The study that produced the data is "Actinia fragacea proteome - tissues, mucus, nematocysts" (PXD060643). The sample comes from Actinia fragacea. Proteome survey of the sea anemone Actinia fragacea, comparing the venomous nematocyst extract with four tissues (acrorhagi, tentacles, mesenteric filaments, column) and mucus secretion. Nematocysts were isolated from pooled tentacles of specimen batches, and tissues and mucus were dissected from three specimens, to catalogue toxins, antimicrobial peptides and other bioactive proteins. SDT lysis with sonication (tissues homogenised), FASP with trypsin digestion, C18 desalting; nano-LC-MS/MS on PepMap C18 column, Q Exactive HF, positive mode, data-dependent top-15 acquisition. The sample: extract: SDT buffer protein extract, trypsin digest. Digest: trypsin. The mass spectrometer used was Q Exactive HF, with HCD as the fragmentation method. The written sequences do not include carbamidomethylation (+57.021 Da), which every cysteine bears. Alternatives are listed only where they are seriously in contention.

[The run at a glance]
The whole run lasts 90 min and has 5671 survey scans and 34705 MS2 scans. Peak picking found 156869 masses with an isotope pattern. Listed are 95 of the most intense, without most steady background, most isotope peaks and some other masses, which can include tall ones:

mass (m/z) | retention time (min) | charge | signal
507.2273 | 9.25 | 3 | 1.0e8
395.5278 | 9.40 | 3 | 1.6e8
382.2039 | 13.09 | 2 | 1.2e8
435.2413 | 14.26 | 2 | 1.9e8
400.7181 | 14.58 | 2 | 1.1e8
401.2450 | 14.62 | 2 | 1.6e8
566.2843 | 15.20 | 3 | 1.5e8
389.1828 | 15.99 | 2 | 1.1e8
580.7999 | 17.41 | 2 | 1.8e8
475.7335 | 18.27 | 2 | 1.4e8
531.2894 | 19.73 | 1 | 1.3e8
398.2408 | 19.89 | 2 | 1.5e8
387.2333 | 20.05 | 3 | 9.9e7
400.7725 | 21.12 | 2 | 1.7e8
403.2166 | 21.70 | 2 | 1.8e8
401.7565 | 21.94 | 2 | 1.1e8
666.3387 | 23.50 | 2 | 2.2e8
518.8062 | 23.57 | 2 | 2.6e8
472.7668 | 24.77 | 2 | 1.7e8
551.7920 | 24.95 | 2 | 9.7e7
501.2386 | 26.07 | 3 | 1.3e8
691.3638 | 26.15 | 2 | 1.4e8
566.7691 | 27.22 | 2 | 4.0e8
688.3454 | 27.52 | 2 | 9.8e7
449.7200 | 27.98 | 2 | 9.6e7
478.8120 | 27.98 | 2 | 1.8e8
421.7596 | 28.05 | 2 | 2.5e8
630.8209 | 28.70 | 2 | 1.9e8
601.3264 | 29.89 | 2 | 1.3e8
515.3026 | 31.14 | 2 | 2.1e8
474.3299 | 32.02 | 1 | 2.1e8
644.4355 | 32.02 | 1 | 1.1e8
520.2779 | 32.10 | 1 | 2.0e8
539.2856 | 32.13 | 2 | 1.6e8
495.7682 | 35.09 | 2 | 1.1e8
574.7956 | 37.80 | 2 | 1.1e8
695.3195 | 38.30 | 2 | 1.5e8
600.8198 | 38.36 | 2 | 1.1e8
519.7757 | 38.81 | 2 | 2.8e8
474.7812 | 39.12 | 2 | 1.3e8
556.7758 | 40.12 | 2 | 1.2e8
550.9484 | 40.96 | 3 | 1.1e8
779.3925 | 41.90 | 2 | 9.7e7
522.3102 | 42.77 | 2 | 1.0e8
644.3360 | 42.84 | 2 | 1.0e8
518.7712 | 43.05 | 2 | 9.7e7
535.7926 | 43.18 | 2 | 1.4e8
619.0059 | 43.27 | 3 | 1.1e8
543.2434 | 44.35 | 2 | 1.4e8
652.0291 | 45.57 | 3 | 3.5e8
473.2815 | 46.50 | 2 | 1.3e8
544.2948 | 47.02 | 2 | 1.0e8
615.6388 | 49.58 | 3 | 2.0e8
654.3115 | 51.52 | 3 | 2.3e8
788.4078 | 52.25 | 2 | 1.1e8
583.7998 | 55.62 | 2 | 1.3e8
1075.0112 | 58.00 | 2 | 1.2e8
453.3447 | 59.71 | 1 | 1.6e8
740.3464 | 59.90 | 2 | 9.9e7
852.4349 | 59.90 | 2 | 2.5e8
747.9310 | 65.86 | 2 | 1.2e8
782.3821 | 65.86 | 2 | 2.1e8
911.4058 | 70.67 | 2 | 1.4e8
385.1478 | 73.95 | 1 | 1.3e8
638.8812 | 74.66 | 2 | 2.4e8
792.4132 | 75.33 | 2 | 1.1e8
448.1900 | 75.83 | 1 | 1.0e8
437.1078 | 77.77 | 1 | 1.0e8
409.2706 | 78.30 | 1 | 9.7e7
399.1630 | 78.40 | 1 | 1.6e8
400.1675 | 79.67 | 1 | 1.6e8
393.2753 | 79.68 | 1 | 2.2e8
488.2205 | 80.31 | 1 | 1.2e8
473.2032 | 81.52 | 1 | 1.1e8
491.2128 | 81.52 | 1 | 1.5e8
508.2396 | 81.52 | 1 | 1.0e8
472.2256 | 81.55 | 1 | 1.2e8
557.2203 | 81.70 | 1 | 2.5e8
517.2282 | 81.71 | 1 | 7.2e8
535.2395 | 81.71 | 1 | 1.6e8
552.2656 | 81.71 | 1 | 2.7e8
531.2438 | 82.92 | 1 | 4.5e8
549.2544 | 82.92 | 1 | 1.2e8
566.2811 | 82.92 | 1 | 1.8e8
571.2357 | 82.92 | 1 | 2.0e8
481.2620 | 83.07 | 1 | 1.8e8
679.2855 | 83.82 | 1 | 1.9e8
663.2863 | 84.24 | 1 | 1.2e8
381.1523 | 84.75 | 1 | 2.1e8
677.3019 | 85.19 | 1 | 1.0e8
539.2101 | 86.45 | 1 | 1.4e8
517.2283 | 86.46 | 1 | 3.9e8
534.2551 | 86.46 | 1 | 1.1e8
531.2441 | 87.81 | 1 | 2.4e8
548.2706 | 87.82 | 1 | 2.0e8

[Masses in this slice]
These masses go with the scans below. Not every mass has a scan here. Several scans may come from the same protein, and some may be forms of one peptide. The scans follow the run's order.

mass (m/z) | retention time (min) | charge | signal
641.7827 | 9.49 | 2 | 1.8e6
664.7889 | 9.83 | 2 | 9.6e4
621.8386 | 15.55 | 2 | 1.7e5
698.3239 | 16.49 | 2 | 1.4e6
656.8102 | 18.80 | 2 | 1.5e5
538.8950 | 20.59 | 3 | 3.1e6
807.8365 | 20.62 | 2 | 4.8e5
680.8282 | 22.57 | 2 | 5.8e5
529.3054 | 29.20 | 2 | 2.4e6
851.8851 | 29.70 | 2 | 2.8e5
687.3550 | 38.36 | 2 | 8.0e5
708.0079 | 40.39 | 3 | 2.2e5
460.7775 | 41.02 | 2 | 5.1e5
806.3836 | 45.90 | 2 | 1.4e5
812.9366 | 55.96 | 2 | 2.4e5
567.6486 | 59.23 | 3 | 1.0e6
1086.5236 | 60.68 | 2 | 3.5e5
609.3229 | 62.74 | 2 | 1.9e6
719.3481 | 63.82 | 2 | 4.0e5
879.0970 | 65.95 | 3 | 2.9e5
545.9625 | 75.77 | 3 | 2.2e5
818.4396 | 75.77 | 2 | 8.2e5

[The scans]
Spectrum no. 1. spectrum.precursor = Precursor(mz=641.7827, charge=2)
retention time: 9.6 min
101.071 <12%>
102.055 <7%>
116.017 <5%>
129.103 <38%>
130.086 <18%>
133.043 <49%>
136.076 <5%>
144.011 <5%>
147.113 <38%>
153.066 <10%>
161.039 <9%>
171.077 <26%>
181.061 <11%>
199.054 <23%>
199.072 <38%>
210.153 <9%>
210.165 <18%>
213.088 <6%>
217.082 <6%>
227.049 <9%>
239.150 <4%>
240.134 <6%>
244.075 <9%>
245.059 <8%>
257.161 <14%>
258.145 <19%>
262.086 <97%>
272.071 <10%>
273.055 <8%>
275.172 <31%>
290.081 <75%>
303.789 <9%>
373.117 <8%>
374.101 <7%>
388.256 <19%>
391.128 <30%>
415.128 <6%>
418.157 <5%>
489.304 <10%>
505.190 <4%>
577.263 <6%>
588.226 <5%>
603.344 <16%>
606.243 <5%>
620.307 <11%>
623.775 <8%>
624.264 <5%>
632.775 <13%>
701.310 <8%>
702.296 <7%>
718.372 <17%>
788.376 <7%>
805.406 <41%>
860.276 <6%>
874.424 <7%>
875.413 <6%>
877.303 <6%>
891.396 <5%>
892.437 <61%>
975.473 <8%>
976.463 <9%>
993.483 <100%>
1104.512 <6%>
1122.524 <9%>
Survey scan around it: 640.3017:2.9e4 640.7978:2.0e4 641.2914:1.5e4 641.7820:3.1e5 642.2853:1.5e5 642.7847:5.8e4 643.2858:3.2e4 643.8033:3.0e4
Annotated peaks:
y1 +K	147.113
y2 +Q	275.172
y3 +L	388.256
y4 +T	489.304
y5 +N	603.344
y6 +D	718.372
y7 +S	805.406
y8 +S	892.437
y9 +T	993.483
y10 +E	1122.524
b2 +CE	290.081
b3 +T	391.128
y1-18	129.103
y1-17	130.086
y2-18	257.161
y2-17	258.145
y7-17	788.376
y8-18	874.424
y8-17	875.413
y9-18	975.473
y9-17	976.463
y10-18	1104.512
b2-18	272.071
b3-18	373.117
b8-18	877.303
a1	133.043
a2	262.086
p-18^2	632.775
int. SDNT	418.157
imm(Q)	101.071
imm(E)	102.055
Interpretation: CETSSDNTLQK, 0.99

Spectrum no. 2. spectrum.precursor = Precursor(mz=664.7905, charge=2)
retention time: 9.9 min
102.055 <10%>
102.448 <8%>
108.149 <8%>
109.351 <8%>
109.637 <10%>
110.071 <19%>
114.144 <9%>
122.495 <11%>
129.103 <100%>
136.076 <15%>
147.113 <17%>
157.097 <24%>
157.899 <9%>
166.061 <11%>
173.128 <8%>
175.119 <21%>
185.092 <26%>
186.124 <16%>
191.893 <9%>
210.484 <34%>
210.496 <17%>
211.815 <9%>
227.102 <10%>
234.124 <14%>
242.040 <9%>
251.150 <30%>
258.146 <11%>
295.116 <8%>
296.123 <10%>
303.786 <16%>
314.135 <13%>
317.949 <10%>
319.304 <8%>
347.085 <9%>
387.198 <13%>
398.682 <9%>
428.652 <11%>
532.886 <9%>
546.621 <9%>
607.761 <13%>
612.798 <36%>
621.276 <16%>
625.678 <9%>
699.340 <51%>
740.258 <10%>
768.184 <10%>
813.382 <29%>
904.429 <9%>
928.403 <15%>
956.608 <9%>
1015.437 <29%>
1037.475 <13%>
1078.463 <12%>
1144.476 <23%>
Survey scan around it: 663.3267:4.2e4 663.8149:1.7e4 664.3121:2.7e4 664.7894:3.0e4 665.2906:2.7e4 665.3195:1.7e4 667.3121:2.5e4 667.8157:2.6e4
Annotated peaks:
y1 +R	175.119
y3 +PD	387.198
y6 +PQS	699.340
y7 +N	813.382
y8 +D	928.403
y9 +S	1015.437
y10 +E	1144.476
y11^2 +P	621.276
b2 +SP	185.092
b3 +E	314.135
y7-17^2	398.682
b3-18	296.123
a2	157.097
imm(E)	102.055
Interpretation: SPESDNPQSPDR, 0.99

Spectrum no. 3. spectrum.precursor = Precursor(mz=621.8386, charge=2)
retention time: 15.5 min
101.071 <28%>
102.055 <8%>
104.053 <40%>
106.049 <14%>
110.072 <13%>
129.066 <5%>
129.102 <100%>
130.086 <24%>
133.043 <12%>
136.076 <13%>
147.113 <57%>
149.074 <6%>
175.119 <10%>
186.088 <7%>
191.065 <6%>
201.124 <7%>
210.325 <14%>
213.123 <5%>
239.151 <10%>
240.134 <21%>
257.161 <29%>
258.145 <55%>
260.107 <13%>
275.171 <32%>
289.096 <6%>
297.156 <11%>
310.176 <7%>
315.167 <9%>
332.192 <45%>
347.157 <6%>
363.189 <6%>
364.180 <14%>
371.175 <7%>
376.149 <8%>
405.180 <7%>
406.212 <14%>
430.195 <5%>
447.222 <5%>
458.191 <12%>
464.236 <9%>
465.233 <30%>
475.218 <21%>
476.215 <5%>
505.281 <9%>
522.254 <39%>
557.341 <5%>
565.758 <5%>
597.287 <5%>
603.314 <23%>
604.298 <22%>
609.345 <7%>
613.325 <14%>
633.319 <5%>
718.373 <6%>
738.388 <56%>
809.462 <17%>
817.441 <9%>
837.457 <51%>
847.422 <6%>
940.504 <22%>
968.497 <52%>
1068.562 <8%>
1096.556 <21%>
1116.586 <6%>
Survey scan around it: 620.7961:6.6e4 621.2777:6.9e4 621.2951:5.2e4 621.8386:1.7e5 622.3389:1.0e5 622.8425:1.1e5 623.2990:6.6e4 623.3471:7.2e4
Annotated peaks:
y1 +K	147.113
y2 +Q	275.171
y3 +M	406.212
y4 +V	505.281
b5	609.345
b6 +E	738.388
b7 +V	837.457
b8 +M	968.497
b9 +Q	1096.556
y1-18	129.102
y1-17	130.086
y2-18	257.161
y2-17	258.145
a7	809.462
a8	940.504
a9	1068.562
p-17^2	613.325
imm(Q)	101.071
imm(E)	102.055
imm(M)	104.053
Interpretation: RPQNLEVMQK, 0.99

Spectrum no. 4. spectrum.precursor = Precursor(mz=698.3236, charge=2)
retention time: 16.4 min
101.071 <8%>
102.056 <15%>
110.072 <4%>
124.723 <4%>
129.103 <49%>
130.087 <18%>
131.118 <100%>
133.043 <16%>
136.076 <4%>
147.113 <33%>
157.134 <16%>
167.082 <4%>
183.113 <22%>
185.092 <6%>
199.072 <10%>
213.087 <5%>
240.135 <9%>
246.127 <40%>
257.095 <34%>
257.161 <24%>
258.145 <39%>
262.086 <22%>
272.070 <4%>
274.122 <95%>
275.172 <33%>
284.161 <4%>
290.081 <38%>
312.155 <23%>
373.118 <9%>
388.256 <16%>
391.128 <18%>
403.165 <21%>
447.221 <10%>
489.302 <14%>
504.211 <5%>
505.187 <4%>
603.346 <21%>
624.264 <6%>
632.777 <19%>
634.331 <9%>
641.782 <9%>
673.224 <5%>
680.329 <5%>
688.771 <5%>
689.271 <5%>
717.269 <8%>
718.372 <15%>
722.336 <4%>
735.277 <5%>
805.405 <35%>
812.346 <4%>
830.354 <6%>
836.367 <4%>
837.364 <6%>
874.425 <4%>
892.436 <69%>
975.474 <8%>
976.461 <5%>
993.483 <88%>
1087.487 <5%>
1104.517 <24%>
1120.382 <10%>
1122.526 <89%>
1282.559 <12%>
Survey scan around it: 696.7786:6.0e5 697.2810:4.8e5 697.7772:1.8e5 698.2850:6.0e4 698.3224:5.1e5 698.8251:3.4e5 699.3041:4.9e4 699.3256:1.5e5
Compared with scan 1, this peptide measures about 113.08 Da heavier. Recurring here: that scan's y3, y4, y5, y6, y7, y8, y9 and y10. Shifted by that mass: that scan's b2 to 403.165 (b3 here), b3 to 504.211 (b4 here).
Annotated peaks:
y1 +K	147.113
y2 +Q	275.172
y3 +L	388.256
y4 +T	489.302
y5 +N	603.346
y6 +D	718.372
y7 +S	805.405
y8 +S	892.436
y9 +T	993.483
y10 +E	1122.526
y11 +C	1282.559
y11^2	641.782
b2 +LC	274.122
b3 +E	403.165
b4 +T	504.211
y1-18	129.103
y1-17	130.087
y2-18	257.161
y2-17	258.145
y8-18	874.425
y9-18	975.474
y9-17	976.461
y10-18	1104.517
y11-18^2	632.777
a2	246.127
int. CE-28	262.086
int. CE-18	272.070
int. CE	290.081
int. CET-18	373.118
int. CET	391.128
imm(Q)	101.071
imm(E)	102.056
imm(C(cam))	133.043
Interpretation: LCETSSDNTLQK, 0.99

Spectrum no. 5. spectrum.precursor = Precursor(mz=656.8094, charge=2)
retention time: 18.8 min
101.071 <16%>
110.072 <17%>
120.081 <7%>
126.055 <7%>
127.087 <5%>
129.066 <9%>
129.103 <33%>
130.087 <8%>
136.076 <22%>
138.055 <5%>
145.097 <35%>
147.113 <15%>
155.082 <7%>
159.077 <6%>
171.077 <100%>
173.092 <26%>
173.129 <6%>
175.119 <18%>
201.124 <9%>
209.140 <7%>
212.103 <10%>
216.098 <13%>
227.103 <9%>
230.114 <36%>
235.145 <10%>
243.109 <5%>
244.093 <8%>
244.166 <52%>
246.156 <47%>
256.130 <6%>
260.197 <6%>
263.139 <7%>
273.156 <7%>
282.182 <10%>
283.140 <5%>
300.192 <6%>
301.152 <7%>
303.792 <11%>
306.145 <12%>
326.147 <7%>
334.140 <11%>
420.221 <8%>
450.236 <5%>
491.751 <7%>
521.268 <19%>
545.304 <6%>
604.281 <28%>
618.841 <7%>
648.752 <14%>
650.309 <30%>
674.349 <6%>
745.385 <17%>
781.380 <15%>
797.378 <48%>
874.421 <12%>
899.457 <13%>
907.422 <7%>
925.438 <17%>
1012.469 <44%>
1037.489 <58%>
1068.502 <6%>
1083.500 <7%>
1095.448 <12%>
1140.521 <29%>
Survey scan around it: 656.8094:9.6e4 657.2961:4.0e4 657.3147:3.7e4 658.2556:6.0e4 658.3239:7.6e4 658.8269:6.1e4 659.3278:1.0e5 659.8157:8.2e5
Annotated peaks:
y1 +R	175.119
y4 +SAS	420.221
y5 +T	521.268
y6 +E	650.309
y7 +F	797.378
y8 +Q	925.438
y9 +S	1012.469
y10 +A	1083.500
y11 +G	1140.521
b2 +TA	173.092
b3 +G	230.114
b4 +A	301.152
y8-18	907.422
b2-18	155.082
b3-18	212.103
b4-18	283.140
a2	145.097
a4	273.156
int. GAS	216.098
imm(Q)	101.071
imm(F)	120.081
Interpretation: TAGASQFETSASR, 0.99

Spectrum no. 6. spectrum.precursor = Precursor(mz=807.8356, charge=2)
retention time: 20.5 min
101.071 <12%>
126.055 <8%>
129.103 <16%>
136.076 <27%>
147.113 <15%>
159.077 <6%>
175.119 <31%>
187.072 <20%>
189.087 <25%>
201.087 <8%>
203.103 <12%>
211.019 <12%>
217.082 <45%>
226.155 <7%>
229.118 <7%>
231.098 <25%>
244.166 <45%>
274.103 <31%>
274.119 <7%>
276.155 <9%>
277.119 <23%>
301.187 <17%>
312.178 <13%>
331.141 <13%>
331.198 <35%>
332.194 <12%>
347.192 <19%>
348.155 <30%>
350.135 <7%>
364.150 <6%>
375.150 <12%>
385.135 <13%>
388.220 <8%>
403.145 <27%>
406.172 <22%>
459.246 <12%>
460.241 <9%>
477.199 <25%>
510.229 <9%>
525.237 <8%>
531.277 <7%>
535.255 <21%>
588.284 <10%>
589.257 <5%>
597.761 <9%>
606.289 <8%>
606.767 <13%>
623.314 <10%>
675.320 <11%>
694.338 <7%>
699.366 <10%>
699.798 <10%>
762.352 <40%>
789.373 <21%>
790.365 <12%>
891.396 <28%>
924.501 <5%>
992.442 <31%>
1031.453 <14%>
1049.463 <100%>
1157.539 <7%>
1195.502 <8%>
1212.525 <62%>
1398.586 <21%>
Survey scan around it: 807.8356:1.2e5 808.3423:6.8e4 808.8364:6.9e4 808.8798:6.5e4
Annotated peaks:
y1 +R	175.119
y2 +H	312.178
y3 +F	459.246
y4 +E	588.284
y5 +S	675.320
y6 +S	762.352
y7 +E	891.396
y8 +T	992.442
y9 +G	1049.463
y9^2	525.237
y10 +Y	1212.525
y10^2	606.767
y12 +GE	1398.586
y12^2	699.798
b2 +SE	217.082
b3 +G	274.103
b4 +E	403.145
y9-18	1031.453
y10-17	1195.502
y10-18^2	597.761
b4-18	385.135
a2	189.087
a4	375.150
int. GT	159.077
int. EG	187.072
int. TE-28	203.103
int. TE	231.098
int. EF	277.119
int. GEY	350.135
int. SEF	364.150
imm(Y)	136.076
Interpretation: SEGEYGTESSEFHR, 0.99

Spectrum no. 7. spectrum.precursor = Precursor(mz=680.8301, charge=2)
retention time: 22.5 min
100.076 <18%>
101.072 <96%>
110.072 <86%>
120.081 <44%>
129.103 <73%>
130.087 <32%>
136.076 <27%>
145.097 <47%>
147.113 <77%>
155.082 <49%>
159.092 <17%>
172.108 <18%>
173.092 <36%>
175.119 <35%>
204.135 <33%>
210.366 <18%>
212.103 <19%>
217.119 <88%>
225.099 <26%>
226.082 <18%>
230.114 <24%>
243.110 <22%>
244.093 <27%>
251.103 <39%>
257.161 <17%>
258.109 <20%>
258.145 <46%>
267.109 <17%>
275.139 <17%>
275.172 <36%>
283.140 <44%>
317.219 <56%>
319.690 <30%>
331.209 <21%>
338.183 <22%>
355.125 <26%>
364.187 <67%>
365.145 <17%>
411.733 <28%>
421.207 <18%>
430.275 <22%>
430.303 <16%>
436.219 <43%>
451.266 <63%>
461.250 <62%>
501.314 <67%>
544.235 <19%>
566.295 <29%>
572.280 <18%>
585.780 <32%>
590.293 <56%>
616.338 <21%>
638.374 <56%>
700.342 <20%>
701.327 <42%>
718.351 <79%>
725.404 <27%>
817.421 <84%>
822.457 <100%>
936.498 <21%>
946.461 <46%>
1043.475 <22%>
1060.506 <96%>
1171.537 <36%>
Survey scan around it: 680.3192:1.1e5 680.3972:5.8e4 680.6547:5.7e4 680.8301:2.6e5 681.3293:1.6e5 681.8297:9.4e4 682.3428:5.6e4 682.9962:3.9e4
Annotated peaks:
y1 +K	147.113
y2 +Q	275.172
y3 +W	461.250
y4 +E	590.293
y5 +Q	718.351
y6 +V	817.421
y7 +E	946.461
y8 +N	1060.506
b2 +AT	173.092
b5 +QNE	544.235
y1-18	129.103
y1-17	130.087
y2-18	257.161
y2-17	258.145
y4-18	572.280
y5-18	700.342
y5-17	701.327
y8-17	1043.475
y9-17	1171.537
y9-18^2	585.780
b2-18	155.082
b3-18	283.140
a2	145.097
imm(Q)	101.072
imm(W)	159.092
Interpretation: ATQNEVQEWQK, 0.99

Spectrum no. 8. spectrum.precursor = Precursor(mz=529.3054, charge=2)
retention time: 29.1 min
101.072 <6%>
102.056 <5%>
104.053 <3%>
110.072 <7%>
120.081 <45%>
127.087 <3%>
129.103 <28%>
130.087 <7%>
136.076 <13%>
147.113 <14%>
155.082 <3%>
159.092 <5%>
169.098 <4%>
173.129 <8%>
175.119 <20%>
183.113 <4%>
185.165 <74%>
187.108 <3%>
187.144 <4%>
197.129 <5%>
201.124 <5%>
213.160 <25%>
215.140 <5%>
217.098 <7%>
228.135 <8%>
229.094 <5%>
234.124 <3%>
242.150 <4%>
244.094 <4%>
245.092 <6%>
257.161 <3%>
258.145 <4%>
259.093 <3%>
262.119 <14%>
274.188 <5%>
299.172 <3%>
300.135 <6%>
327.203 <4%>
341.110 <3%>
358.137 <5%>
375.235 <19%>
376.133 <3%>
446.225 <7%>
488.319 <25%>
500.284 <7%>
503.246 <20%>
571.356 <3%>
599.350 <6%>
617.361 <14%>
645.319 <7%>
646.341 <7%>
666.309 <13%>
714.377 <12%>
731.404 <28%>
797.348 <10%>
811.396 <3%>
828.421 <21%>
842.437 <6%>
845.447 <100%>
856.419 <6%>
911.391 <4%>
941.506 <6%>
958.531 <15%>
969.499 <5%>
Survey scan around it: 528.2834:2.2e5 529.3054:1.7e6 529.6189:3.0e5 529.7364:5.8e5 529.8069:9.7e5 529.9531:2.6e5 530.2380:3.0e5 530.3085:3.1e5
Annotated peaks:
y1 +R	175.119
y2 +V	274.188
y3 +T	375.235
y4 +L	488.319
y5 +E	617.361
y6 +N	731.404
y7 +N	845.447
y8 +L	958.531
b2 +VL	213.160
b3 +N	327.203
y2-17	257.161
y5-18	599.350
y6-17	714.377
y7-17	828.421
y8-17	941.506
a2	185.165
int. TV-28	173.129
int. TV-18	183.113
int. LT-28	187.144
int. LT-18	197.129
int. TV	201.124
int. LT	215.140
int. LN	228.135
int. NN	229.094
int. NE	244.094
int. NNE	358.137
imm(E)	102.056
Interpretation: VLNNELTVR, 0.99

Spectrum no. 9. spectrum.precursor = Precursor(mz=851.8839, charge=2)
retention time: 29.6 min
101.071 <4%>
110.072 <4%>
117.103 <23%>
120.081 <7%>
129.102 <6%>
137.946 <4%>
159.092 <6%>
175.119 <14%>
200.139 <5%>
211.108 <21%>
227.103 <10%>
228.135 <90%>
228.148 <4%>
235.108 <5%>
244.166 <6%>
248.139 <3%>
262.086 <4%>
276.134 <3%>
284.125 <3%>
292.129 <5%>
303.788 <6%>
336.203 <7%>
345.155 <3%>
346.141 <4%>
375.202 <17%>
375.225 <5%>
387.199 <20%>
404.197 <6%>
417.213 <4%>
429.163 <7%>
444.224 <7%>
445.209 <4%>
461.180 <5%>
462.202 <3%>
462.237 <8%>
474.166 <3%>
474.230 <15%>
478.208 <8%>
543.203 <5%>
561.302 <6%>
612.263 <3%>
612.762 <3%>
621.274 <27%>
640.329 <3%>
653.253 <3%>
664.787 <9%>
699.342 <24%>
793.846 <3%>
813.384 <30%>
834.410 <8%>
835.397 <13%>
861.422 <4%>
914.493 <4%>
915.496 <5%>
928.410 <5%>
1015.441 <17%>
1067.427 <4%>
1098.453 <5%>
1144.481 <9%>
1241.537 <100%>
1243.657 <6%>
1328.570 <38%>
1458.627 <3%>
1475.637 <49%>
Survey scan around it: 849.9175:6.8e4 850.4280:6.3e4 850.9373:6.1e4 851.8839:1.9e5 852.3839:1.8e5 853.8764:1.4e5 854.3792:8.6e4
Relative to scan 2, the neutral mass is about 374.19 Da heavier. Recurring here: scan 2's y1, y3, y6, y7, y8, y9, y10 and y11^2.
Annotated peaks:
y1 +R	175.119
y3 +PD	387.199
y4 +S	474.230
y6 +PQ	699.342
y7 +N	813.384
y8 +D	928.410
y9 +S	1015.441
y10 +E	1144.481
y11 +P	1241.537
y11^2	621.274
y12 +S	1328.570
y12^2	664.787
y13 +F	1475.637
b2 +VQ	228.135
b3 +F	375.202
b4 +S	462.237
y11-18^2	612.263
y11-17^2	612.762
y14-17^2	793.846
b2-17	211.108
b4-18	444.224
b4-17	445.209
a2	200.139
int. PE	227.103
int. FS	235.108
int. QF-28	248.139
int. QF	276.134
int. PESD	429.163
int. PESDN	543.203
imm(Q)	101.071
imm(F)	120.081
Interpretation: VQFSPESDNPQSPDR, 0.90

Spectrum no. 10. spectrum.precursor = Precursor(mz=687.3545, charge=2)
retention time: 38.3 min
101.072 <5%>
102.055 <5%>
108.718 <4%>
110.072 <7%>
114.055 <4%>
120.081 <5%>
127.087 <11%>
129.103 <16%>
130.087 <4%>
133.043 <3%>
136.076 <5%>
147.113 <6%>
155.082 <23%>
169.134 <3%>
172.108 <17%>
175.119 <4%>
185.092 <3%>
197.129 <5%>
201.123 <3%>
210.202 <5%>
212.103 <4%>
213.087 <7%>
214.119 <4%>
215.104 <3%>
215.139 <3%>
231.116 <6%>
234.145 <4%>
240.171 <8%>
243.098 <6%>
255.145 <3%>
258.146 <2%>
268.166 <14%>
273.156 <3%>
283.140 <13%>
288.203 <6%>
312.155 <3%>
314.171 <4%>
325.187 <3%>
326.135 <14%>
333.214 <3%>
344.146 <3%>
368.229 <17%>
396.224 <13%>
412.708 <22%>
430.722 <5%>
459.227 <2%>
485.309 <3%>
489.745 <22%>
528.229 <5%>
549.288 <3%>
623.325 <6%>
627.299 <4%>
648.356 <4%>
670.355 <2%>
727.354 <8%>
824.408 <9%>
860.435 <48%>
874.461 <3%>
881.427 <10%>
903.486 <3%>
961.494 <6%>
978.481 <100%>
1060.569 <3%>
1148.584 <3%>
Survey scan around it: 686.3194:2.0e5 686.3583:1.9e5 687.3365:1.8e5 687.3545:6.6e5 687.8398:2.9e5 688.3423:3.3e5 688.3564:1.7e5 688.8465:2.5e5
Annotated peaks:
y1 +R	175.119
y7	727.354
y8 +P	824.408
y8^2	412.708
y9 +G	881.427
y10 +P	978.481
y10^2	489.745
y12 +GL	1148.584
y13^2 +P	623.325
b4	283.140
b5 +L	396.224
y2-17	255.145
a2	101.072
a5	368.229
int. PGL	268.166
int. GLPG	325.187
Interpretation: GAPGLPGPP[Oxidation]GPMGPR, 0.60; else GAPGLPGPPGPM[Oxidation]GPR, 0.30
The site of the modification is ambiguous.

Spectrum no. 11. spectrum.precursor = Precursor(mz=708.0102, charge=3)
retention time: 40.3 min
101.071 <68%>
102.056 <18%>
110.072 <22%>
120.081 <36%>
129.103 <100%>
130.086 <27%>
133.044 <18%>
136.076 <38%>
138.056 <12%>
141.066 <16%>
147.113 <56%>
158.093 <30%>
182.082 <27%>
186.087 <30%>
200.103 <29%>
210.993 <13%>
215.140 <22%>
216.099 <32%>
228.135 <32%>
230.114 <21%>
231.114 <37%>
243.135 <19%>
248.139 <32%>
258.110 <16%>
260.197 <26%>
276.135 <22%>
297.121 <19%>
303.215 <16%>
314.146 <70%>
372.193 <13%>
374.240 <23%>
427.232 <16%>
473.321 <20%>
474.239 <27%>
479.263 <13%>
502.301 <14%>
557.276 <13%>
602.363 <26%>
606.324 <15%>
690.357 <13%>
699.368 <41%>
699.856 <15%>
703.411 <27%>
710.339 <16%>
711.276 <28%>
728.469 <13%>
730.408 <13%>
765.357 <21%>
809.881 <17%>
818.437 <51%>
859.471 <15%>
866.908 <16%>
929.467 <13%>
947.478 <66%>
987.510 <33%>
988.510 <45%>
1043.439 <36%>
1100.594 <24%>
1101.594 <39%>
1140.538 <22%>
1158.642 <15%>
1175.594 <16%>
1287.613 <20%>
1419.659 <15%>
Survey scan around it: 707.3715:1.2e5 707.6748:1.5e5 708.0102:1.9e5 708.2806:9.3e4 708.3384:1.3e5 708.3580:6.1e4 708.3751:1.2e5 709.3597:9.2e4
Annotated peaks:
y1 +K	147.113
y2 +R	303.215
y4 +AV	473.321
y5 +E	602.363
y6 +T	703.411
y7 +D	818.437
y8 +E	947.478
y8^2	474.239
y10 +DI	1175.594
y12 +ED	1419.659
y12^2	710.339
y14^2 +AQ	809.881
y15^2 +N	866.908
b2 +QF	276.135
y1-18	129.103
y1-17	130.086
y8-18	929.467
y13-18^2	765.357
b3-17	372.193
b5-17	557.276
b9-18	1043.439
a1	101.071
a2	248.139
int. NAQ	314.146
int. LNAQ	427.232
imm(E)	102.056
imm(F)	120.081
Interpretation: QFLNAQEDDIEDTEAVRK with an M+1 precursor, 0.99

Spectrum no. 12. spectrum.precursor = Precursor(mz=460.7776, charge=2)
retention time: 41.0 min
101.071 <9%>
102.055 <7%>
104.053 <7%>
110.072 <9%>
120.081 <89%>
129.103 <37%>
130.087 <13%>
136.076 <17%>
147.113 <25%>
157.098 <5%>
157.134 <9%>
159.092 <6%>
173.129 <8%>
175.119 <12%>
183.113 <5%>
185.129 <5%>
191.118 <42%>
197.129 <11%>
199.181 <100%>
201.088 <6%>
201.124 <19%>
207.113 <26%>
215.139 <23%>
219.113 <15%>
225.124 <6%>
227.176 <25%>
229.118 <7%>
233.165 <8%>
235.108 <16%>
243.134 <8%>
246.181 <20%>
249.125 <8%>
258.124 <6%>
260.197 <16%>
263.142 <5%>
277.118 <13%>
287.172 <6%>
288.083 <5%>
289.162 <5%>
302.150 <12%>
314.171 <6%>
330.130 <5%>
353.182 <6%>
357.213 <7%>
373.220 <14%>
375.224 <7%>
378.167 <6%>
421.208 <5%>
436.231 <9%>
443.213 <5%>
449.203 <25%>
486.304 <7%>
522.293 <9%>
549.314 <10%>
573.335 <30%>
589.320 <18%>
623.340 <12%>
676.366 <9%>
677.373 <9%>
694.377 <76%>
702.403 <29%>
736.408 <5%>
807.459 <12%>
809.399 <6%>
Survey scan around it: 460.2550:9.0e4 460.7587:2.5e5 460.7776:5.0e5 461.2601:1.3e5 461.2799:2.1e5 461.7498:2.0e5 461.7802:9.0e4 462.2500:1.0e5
Annotated peaks:
y1 +K	147.113
y2 +V	246.181
y3 +E	375.224
y4 +F	522.293
y5 +T	623.340
y6 +A	694.377
y7 +I	807.459
b2 +LI	227.176
y1-18	129.103
y1-17	130.087
y3-18	357.213
y6-18	676.366
a2	199.181
int. IA-28	157.134
int. IA	185.129
int. EV-28	201.124
int. EV	229.118
int. TF	249.125
int. FE	277.118
int. TFE	378.167
int. ATFE	449.203
imm(E)	102.055
imm(F)	120.081
Interpretation: LIATFEVK, 0.99

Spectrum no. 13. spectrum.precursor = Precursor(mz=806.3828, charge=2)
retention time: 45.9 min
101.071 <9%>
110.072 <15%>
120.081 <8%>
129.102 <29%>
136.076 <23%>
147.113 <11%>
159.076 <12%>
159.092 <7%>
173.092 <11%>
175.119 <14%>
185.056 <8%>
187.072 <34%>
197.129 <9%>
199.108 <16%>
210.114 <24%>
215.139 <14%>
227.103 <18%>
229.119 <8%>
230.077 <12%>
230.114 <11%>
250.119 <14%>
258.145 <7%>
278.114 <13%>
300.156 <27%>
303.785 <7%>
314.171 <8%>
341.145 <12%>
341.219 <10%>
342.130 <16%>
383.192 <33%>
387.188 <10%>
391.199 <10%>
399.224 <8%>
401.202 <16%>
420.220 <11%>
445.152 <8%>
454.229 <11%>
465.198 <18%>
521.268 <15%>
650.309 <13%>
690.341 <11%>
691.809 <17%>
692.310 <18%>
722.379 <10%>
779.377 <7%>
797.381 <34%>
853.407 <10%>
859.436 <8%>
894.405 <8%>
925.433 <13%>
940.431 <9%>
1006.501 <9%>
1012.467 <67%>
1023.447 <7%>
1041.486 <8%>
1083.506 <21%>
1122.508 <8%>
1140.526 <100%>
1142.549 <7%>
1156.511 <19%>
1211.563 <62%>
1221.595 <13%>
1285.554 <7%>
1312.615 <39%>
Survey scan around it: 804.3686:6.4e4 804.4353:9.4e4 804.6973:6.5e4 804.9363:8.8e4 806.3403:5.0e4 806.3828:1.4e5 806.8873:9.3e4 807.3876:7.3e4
Relative to scan 5, the neutral mass is about 299.15 Da heavier. The peaks in common include that scan's y4, y5, y6, y7, y8, y9, y10 and y11.
Annotated peaks:
y1 +R	175.119
y4 +SAS	420.220
y5 +T	521.268
y6 +E	650.309
y7 +F	797.381
y8 +Q	925.433
y9 +S	1012.467
y10 +A	1083.506
y11 +G	1140.526
y12 +A	1211.563
y13 +T	1312.615
b2 +DA	187.072
b3 +L	300.156
b4 +T	401.202
y11-18	1122.508
b4-18	383.192
b5-18	454.229
a2	159.076
int. TA	173.092
int. LT-18	197.129
int. LT	215.139
int. TAG	230.114
int. FETS	465.198
imm(Q)	101.071
imm(F)	120.081
Interpretation: DALTAGASQFETSASR, 0.99

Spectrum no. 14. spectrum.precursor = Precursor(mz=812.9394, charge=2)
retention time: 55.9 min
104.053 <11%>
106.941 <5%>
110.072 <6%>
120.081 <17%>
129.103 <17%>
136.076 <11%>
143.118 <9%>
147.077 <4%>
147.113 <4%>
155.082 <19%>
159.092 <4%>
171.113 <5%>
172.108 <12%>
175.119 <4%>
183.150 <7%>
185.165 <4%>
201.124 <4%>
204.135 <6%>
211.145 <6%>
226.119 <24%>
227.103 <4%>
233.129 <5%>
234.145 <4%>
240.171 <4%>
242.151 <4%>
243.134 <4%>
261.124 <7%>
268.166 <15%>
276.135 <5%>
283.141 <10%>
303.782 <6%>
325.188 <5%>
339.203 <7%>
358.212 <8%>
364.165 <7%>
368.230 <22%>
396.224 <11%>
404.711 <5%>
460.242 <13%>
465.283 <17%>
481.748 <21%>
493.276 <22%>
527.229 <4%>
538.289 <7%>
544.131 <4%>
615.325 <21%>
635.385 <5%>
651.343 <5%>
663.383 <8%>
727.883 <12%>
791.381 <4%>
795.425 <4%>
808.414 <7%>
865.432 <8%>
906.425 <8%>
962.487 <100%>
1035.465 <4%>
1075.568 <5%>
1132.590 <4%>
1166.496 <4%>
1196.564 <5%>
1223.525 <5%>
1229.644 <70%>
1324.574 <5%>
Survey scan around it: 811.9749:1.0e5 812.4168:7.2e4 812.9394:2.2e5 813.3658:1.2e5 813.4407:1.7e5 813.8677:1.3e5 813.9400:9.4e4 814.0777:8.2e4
Annotated peaks:
y1 +R	175.119
y8	808.414
y9 +G	865.432
y10 +P	962.487
y10^2	481.748
y11 +L	1075.568
y11^2	538.289
y12 +G	1132.590
y13 +P	1229.644
y13^2	615.325
y16^2 +PGA	727.883
b2 +GL	171.113
b3 +P	268.166
b4 +G	325.188
b5 +A	396.224
b6 +P	493.276
b8 +GL	663.383
y8-17	791.381
a2	143.118
a3	240.171
a5	368.230
a6	465.283
a8	635.385
int. PG	155.082
int. LP-28	183.150
int. LP	211.145
int. PGA	226.119
int. GAPG	283.141
int. LPGA	339.203
imm(M)	104.053
Interpretation: GLPGAPGLPGPPGPMGPR, 0.99

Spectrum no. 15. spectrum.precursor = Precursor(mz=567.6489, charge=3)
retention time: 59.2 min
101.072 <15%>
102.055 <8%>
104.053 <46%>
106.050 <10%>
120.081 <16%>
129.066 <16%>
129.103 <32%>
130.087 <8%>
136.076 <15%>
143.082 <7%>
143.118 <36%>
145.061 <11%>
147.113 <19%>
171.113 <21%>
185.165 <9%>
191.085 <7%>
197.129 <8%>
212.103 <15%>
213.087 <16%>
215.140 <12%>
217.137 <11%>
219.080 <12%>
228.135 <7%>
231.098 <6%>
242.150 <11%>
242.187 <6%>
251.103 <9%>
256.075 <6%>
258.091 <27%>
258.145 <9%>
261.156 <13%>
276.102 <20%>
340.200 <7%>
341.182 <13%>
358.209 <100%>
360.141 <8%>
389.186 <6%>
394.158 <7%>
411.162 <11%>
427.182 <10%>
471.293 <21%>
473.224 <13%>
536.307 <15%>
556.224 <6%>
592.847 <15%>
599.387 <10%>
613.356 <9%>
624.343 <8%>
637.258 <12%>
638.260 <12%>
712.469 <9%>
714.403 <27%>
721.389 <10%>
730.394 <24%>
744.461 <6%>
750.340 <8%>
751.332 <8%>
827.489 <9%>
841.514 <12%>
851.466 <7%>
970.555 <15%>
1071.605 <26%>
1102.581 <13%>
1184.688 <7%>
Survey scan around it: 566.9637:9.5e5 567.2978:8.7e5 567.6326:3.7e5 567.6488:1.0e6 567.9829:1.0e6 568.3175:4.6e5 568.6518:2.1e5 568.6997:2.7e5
Annotated peaks:
y1 +K	147.113
y2 +N	261.156
y3 +P	358.209
y4 +I	471.293
y5 +K	599.387
y6 +L	712.469
y7 +E	841.514
y8 +E	970.555
y9 +T	1071.605
y9^2	536.307
y10 +L	1184.688
y10^2	592.847
y13^2 +GSM	730.394
b2 +AG	129.066
b3 +L	242.150
y1-18	129.103
y1-17	130.087
y3-18	340.200
y3-17	341.182
y13-18^2	721.389
a2	101.072
int. GL-28	143.118
int. GS	145.061
int. GL	171.113
int. SM-28	191.085
int. LT-18	197.129
int. PN	212.103
int. TE-18	213.087
int. LT	215.140
int. SM	219.080
int. GLG	228.135
int. TE	231.098
int. LK	242.187
int. GSM-18	258.091
int. LGS	258.145
int. GSM	276.102
int. TEE	360.141
int. LGSM	389.186
int. LTEE	473.224
imm(E)	102.055
imm(M)	104.053
Interpretation: AGLGSMLTEELKIPNK, 0.99

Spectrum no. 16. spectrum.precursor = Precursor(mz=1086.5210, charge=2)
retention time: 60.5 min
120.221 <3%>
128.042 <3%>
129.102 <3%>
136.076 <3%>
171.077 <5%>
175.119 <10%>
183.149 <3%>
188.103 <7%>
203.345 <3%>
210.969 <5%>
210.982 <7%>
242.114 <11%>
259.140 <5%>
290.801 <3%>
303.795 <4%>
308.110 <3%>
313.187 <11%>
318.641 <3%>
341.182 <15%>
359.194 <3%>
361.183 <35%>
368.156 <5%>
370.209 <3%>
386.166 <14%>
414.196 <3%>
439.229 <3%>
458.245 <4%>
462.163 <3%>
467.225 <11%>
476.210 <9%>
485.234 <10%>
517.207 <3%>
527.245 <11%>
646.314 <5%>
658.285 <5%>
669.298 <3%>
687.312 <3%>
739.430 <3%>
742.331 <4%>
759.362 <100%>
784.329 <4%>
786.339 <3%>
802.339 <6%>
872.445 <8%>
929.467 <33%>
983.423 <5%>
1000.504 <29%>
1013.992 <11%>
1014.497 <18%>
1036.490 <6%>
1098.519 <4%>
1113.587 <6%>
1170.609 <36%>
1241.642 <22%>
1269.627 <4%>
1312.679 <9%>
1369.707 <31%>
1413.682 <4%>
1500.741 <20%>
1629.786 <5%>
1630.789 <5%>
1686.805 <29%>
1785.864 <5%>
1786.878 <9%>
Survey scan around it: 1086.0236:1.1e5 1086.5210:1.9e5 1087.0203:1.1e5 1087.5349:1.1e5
Annotated peaks:
y1 +R	175.119
y3 +GE	361.183
y4 +D	476.210
y6 +GI	646.314
y13	1241.642
y14 +A	1312.679
y15 +G	1369.707
y16 +M	1500.741
y17 +E	1629.786
y18 +G	1686.805
y19 +V	1785.864
y22^2 +P[Oxidation]GA	1013.992
b5	386.166
b6 +V	485.234
b9 +GEM	802.339
b5-18	368.156
b6-18	467.225
b9-18	784.329
int. P[Oxidation]GA	242.114
int. P[Oxidation]GAV	341.182
int. P[Oxidation]GAVGE	527.245
y22^2 M+1	1014.497
y17 M+1	1630.789
y19 M+1	1786.878
Interpretation: GSP[Oxidation]GAVGEMGASGLAGLPGIDGER with an M+1 precursor, 0.90

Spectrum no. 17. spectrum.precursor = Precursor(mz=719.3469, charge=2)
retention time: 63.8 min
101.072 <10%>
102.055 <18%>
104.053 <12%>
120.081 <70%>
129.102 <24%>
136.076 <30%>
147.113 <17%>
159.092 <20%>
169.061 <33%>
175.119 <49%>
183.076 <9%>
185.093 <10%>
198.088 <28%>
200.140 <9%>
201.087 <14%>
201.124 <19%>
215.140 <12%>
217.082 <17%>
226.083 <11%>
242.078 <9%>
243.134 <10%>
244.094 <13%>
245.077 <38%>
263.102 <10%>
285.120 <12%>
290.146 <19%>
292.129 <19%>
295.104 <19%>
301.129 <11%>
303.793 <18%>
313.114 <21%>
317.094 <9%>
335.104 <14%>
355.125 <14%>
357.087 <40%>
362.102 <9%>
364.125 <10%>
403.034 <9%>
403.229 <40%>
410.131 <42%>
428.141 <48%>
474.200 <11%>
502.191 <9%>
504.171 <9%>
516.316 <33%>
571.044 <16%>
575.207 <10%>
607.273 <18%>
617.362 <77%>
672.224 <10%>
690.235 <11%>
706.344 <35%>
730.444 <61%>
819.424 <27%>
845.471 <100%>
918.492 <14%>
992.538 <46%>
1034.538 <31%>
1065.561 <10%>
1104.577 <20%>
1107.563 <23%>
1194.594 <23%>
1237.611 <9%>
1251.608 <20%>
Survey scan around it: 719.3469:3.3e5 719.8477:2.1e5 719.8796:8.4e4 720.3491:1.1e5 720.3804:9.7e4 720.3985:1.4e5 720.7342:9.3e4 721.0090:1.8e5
Annotated peaks:
y1 +R	175.119
y2 +D	290.146
y3 +L	403.229
y4 +I	516.316
y5 +T	617.362
y6 +L	730.444
y7 +D	845.471
y8 +F	992.538
y9 +D	1107.563
y10 +S	1194.594
y11 +G	1251.608
b3 +EGG	244.094
b2-18	169.061
b3-18	226.083
b4-18	313.114
b5-18	428.141
b6-18	575.207
b7-18	690.235
a1	102.055
int. LT	215.140
int. DF	263.102
imm(F)	120.081
Interpretation: EGGSDFDLTILDR, 0.99

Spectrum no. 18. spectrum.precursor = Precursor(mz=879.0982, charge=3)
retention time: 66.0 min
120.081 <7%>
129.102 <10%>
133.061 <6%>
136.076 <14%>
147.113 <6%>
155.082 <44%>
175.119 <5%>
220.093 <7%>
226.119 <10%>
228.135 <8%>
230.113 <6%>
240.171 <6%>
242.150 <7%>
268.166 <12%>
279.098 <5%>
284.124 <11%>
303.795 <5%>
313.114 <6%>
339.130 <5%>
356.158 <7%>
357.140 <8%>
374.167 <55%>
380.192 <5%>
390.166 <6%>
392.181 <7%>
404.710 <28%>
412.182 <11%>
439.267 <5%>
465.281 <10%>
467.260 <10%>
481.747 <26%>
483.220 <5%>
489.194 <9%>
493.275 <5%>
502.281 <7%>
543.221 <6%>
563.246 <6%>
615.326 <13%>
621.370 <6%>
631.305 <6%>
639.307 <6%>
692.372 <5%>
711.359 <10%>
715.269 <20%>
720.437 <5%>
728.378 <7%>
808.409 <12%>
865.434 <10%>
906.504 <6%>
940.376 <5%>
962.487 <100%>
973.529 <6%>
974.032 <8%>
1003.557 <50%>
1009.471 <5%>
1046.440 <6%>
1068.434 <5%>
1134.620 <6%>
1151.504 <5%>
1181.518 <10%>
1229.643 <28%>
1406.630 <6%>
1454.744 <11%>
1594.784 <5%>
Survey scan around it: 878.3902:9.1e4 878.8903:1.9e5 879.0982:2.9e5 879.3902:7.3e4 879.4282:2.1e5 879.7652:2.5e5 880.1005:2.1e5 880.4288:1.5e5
Relative to scan 14, this peptide measures about 1010.41 Da heavier. Recurring here: scan 14's y1, y8, y9, y10, y10^2, y13 and y13^2. Moved by the same mass: scan 14's b2 to 1181.518 (b14 here), b5 to 1406.630 (b17 here).
Annotated peaks:
y1 +R	175.119
y7	711.359
y8 +P	808.409
y8^2	404.710
y9 +G	865.434
y10 +P	962.487
y10^2	481.747
y13 +PGL	1229.643
y13^2	615.326
y16 +PGA	1454.744
b8	715.269
b11 +PGA	940.376
b13 +AG	1068.434
b14 +L	1181.518
b17 +PGA	1406.630
int. GAP	226.119
int. AGL	242.150
int. GLP	268.166
int. PGE	284.124
int. PGAPG	380.192
int. PGAAGL	467.260
int. PGAPGL	493.275
int. PGEMGA	543.221
Interpretation: GDPGEMGAPGAAGLPGAPGLPGPPGPMGPR, 0.90

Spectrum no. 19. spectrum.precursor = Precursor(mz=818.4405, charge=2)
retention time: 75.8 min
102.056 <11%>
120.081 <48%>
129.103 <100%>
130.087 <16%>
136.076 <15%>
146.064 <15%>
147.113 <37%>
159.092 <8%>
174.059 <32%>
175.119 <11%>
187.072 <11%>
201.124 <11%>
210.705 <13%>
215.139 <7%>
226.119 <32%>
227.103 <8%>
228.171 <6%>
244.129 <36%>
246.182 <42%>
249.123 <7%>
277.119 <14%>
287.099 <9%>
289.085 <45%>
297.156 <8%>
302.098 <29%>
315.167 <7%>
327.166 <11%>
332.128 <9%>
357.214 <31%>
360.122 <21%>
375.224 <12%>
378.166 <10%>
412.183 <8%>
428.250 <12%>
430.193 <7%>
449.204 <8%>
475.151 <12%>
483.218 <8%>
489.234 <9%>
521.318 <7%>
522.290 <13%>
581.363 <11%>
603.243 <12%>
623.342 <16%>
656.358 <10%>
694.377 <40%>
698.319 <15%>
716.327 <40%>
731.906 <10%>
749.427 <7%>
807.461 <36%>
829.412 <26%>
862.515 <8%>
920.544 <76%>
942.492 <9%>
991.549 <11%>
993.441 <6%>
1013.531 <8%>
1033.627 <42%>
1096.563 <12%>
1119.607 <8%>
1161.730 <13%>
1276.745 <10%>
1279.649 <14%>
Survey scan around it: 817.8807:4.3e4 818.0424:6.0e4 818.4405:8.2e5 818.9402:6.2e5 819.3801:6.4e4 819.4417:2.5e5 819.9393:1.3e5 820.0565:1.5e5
Relative to scan 12, this peptide measures about 715.33 Da heavier. The peaks in common include that scan's y1, y2, y3, y4, y5, y6 and y7. Moved by the same mass: that scan's b2 to 942.492 (b8 here).
Annotated peaks:
y1 +K	147.113
y2 +V	246.182
y3 +E	375.224
y4 +F	522.290
y5 +T	623.342
y6 +A	694.377
y7 +I	807.461
y8 +L	920.544
y9 +I	1033.627
y10 +K	1161.730
y10^2	581.363
y11 +D	1276.745
y13^2 +DA	731.906
b1 +[Acetyl]-M	174.059
b2 +D	289.085
b3 +A	360.122
b4 +D	475.151
b5 +K	603.243
b6 +I	716.327
b7 +L	829.412
b8 +I	942.492
b9 +A	1013.531
y1-18	129.103
y1-17	130.087
y2-18	228.171
y3-18	357.214
b6-18	698.319
b10-18	1096.563
a1	146.064
a3	332.128
int. DA	187.072
int. DK	244.129
int. TF	249.123
int. FE	277.119
int. DAD	302.098
int. ADK	315.167
int. TFE	378.166
int. ADKI	428.250
int. DADK	430.193
int. ATFE	449.204
imm(E)	102.056
imm(F)	120.081
Interpretation: [Acetyl]-MDADKILIATFEVK, 0.99

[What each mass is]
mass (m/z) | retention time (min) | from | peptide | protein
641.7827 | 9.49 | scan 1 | CETSSDNTLQK | Cuticle collagen 1-like (A0A6P8IDG1)
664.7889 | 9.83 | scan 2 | SPESDNPQSPDR | Far upstream element-binding protein 3-like isoform X1 (A0A6P8H924)
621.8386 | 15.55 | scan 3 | RPQNLEVMQK | Serrate RNA effector molecule homolog isoform X1 (A0A6P8HFQ9)
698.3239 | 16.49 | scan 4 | LCETSSDNTLQK | Cuticle collagen 1-like (A0A6P8IDG1)
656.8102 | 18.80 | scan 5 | TAGASQFETSASR | Vesicle-associated membrane protein 3-like (A0A6P8ITE9)
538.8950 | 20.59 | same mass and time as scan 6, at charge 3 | SEGEYGTESSEFHR | Heat shock protein beta-6-like (A0A6P8IQR8)
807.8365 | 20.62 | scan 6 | SEGEYGTESSEFHR | Heat shock protein beta-6-like (A0A6P8IQR8)
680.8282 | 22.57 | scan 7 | ATQNEVQEWQK | Serrate RNA effector molecule homolog isoform X1 (A0A6P8HFQ9)
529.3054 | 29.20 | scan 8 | VLNNELTVR | Heat shock protein beta-6-like (A0A6P8IQR8)
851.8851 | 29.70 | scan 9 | VQFSPESDNPQSPDR | Far upstream element-binding protein 3-like isoform X1 (A0A6P8H924)
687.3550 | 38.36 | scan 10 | GAPGLPGPP[Oxidation]GPMGPR (site uncertain) | Cuticle collagen 1-like (A0A6P8IDG1)
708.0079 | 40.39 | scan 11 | QFLNAQEDDIEDTEAVRK with an M+1 precursor | Serrate RNA effector molecule homolog isoform X1 (A0A6P8HFQ9)
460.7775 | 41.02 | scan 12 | LIATFEVK | Heat shock protein beta-6-like (A0A6P8IQR8)
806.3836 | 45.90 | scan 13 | DALTAGASQFETSASR | Vesicle-associated membrane protein 3-like (A0A6P8ITE9)
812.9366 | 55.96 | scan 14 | GLPGAPGLPGPPGPMGPR | Cuticle collagen 1-like (A0A6P8IDG1)
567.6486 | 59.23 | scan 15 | AGLGSMLTEELKIPNK | Far upstream element-binding protein 3-like isoform X1 (A0A6P8H924)
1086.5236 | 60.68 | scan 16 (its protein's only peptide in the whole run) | GSP[Oxidation]GAVGEMGASGLAGLPGIDGER with an M+1 precursor | Collagen alpha chain-like (A0A6P8IHH8) (rests on one peptide)
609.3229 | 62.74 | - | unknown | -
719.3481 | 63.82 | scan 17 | EGGSDFDLTILDR | Serrate RNA effector molecule homolog isoform X1 (A0A6P8HFQ9)
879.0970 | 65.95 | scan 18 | GDPGEMGAPGAAGLPGAPGLPGPPGPMGPR | Cuticle collagen 1-like (A0A6P8IDG1)
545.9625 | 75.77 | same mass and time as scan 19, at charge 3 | [Acetyl]-MDADKILIATFEVK | Heat shock protein beta-6-like (A0A6P8IQR8)
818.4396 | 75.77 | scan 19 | [Acetyl]-MDADKILIATFEVK | Heat shock protein beta-6-like (A0A6P8IQR8)

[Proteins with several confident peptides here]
- Scans 1, 4, 10, 14 and 18: 5 peptides of Cuticle collagen 1-like (LOC116299669, A0A6P8IDG1, Actinia tenebrosa). These scans cover residues 125-154 and 209-220 of its 292 residues.
- Scans 2, 9 and 15: 3 peptides of Far upstream element-binding protein 3-like isoform X1 (LOC116290080, A0A6P8H924, Actinia tenebrosa). These scans cover residues 106-121 and 335-349 of its 663 residues.
- Scans 3, 7, 11 and 17: 4 peptides of Serrate RNA effector molecule homolog isoform X1 (LOC116292141, A0A6P8HFQ9, Actinia tenebrosa). These scans cover residues 158-175, 262-274, 962-972 and 1067-1076 of its 1183 residues.
- Scans 5 and 13: 2 peptides of Vesicle-associated membrane protein 3-like (LOC116304659, A0A6P8ITE9, Actinia tenebrosa). These scans cover residues 42-57 of its 107 residues.
- Scans 6, 8, 12 and 19: 4 peptides of Heat shock protein beta-6-like (LOC116303826, A0A6P8IQR8, Actinia tenebrosa). These scans cover residues 1-14, 38-51 and 126-134 of its 198 residues.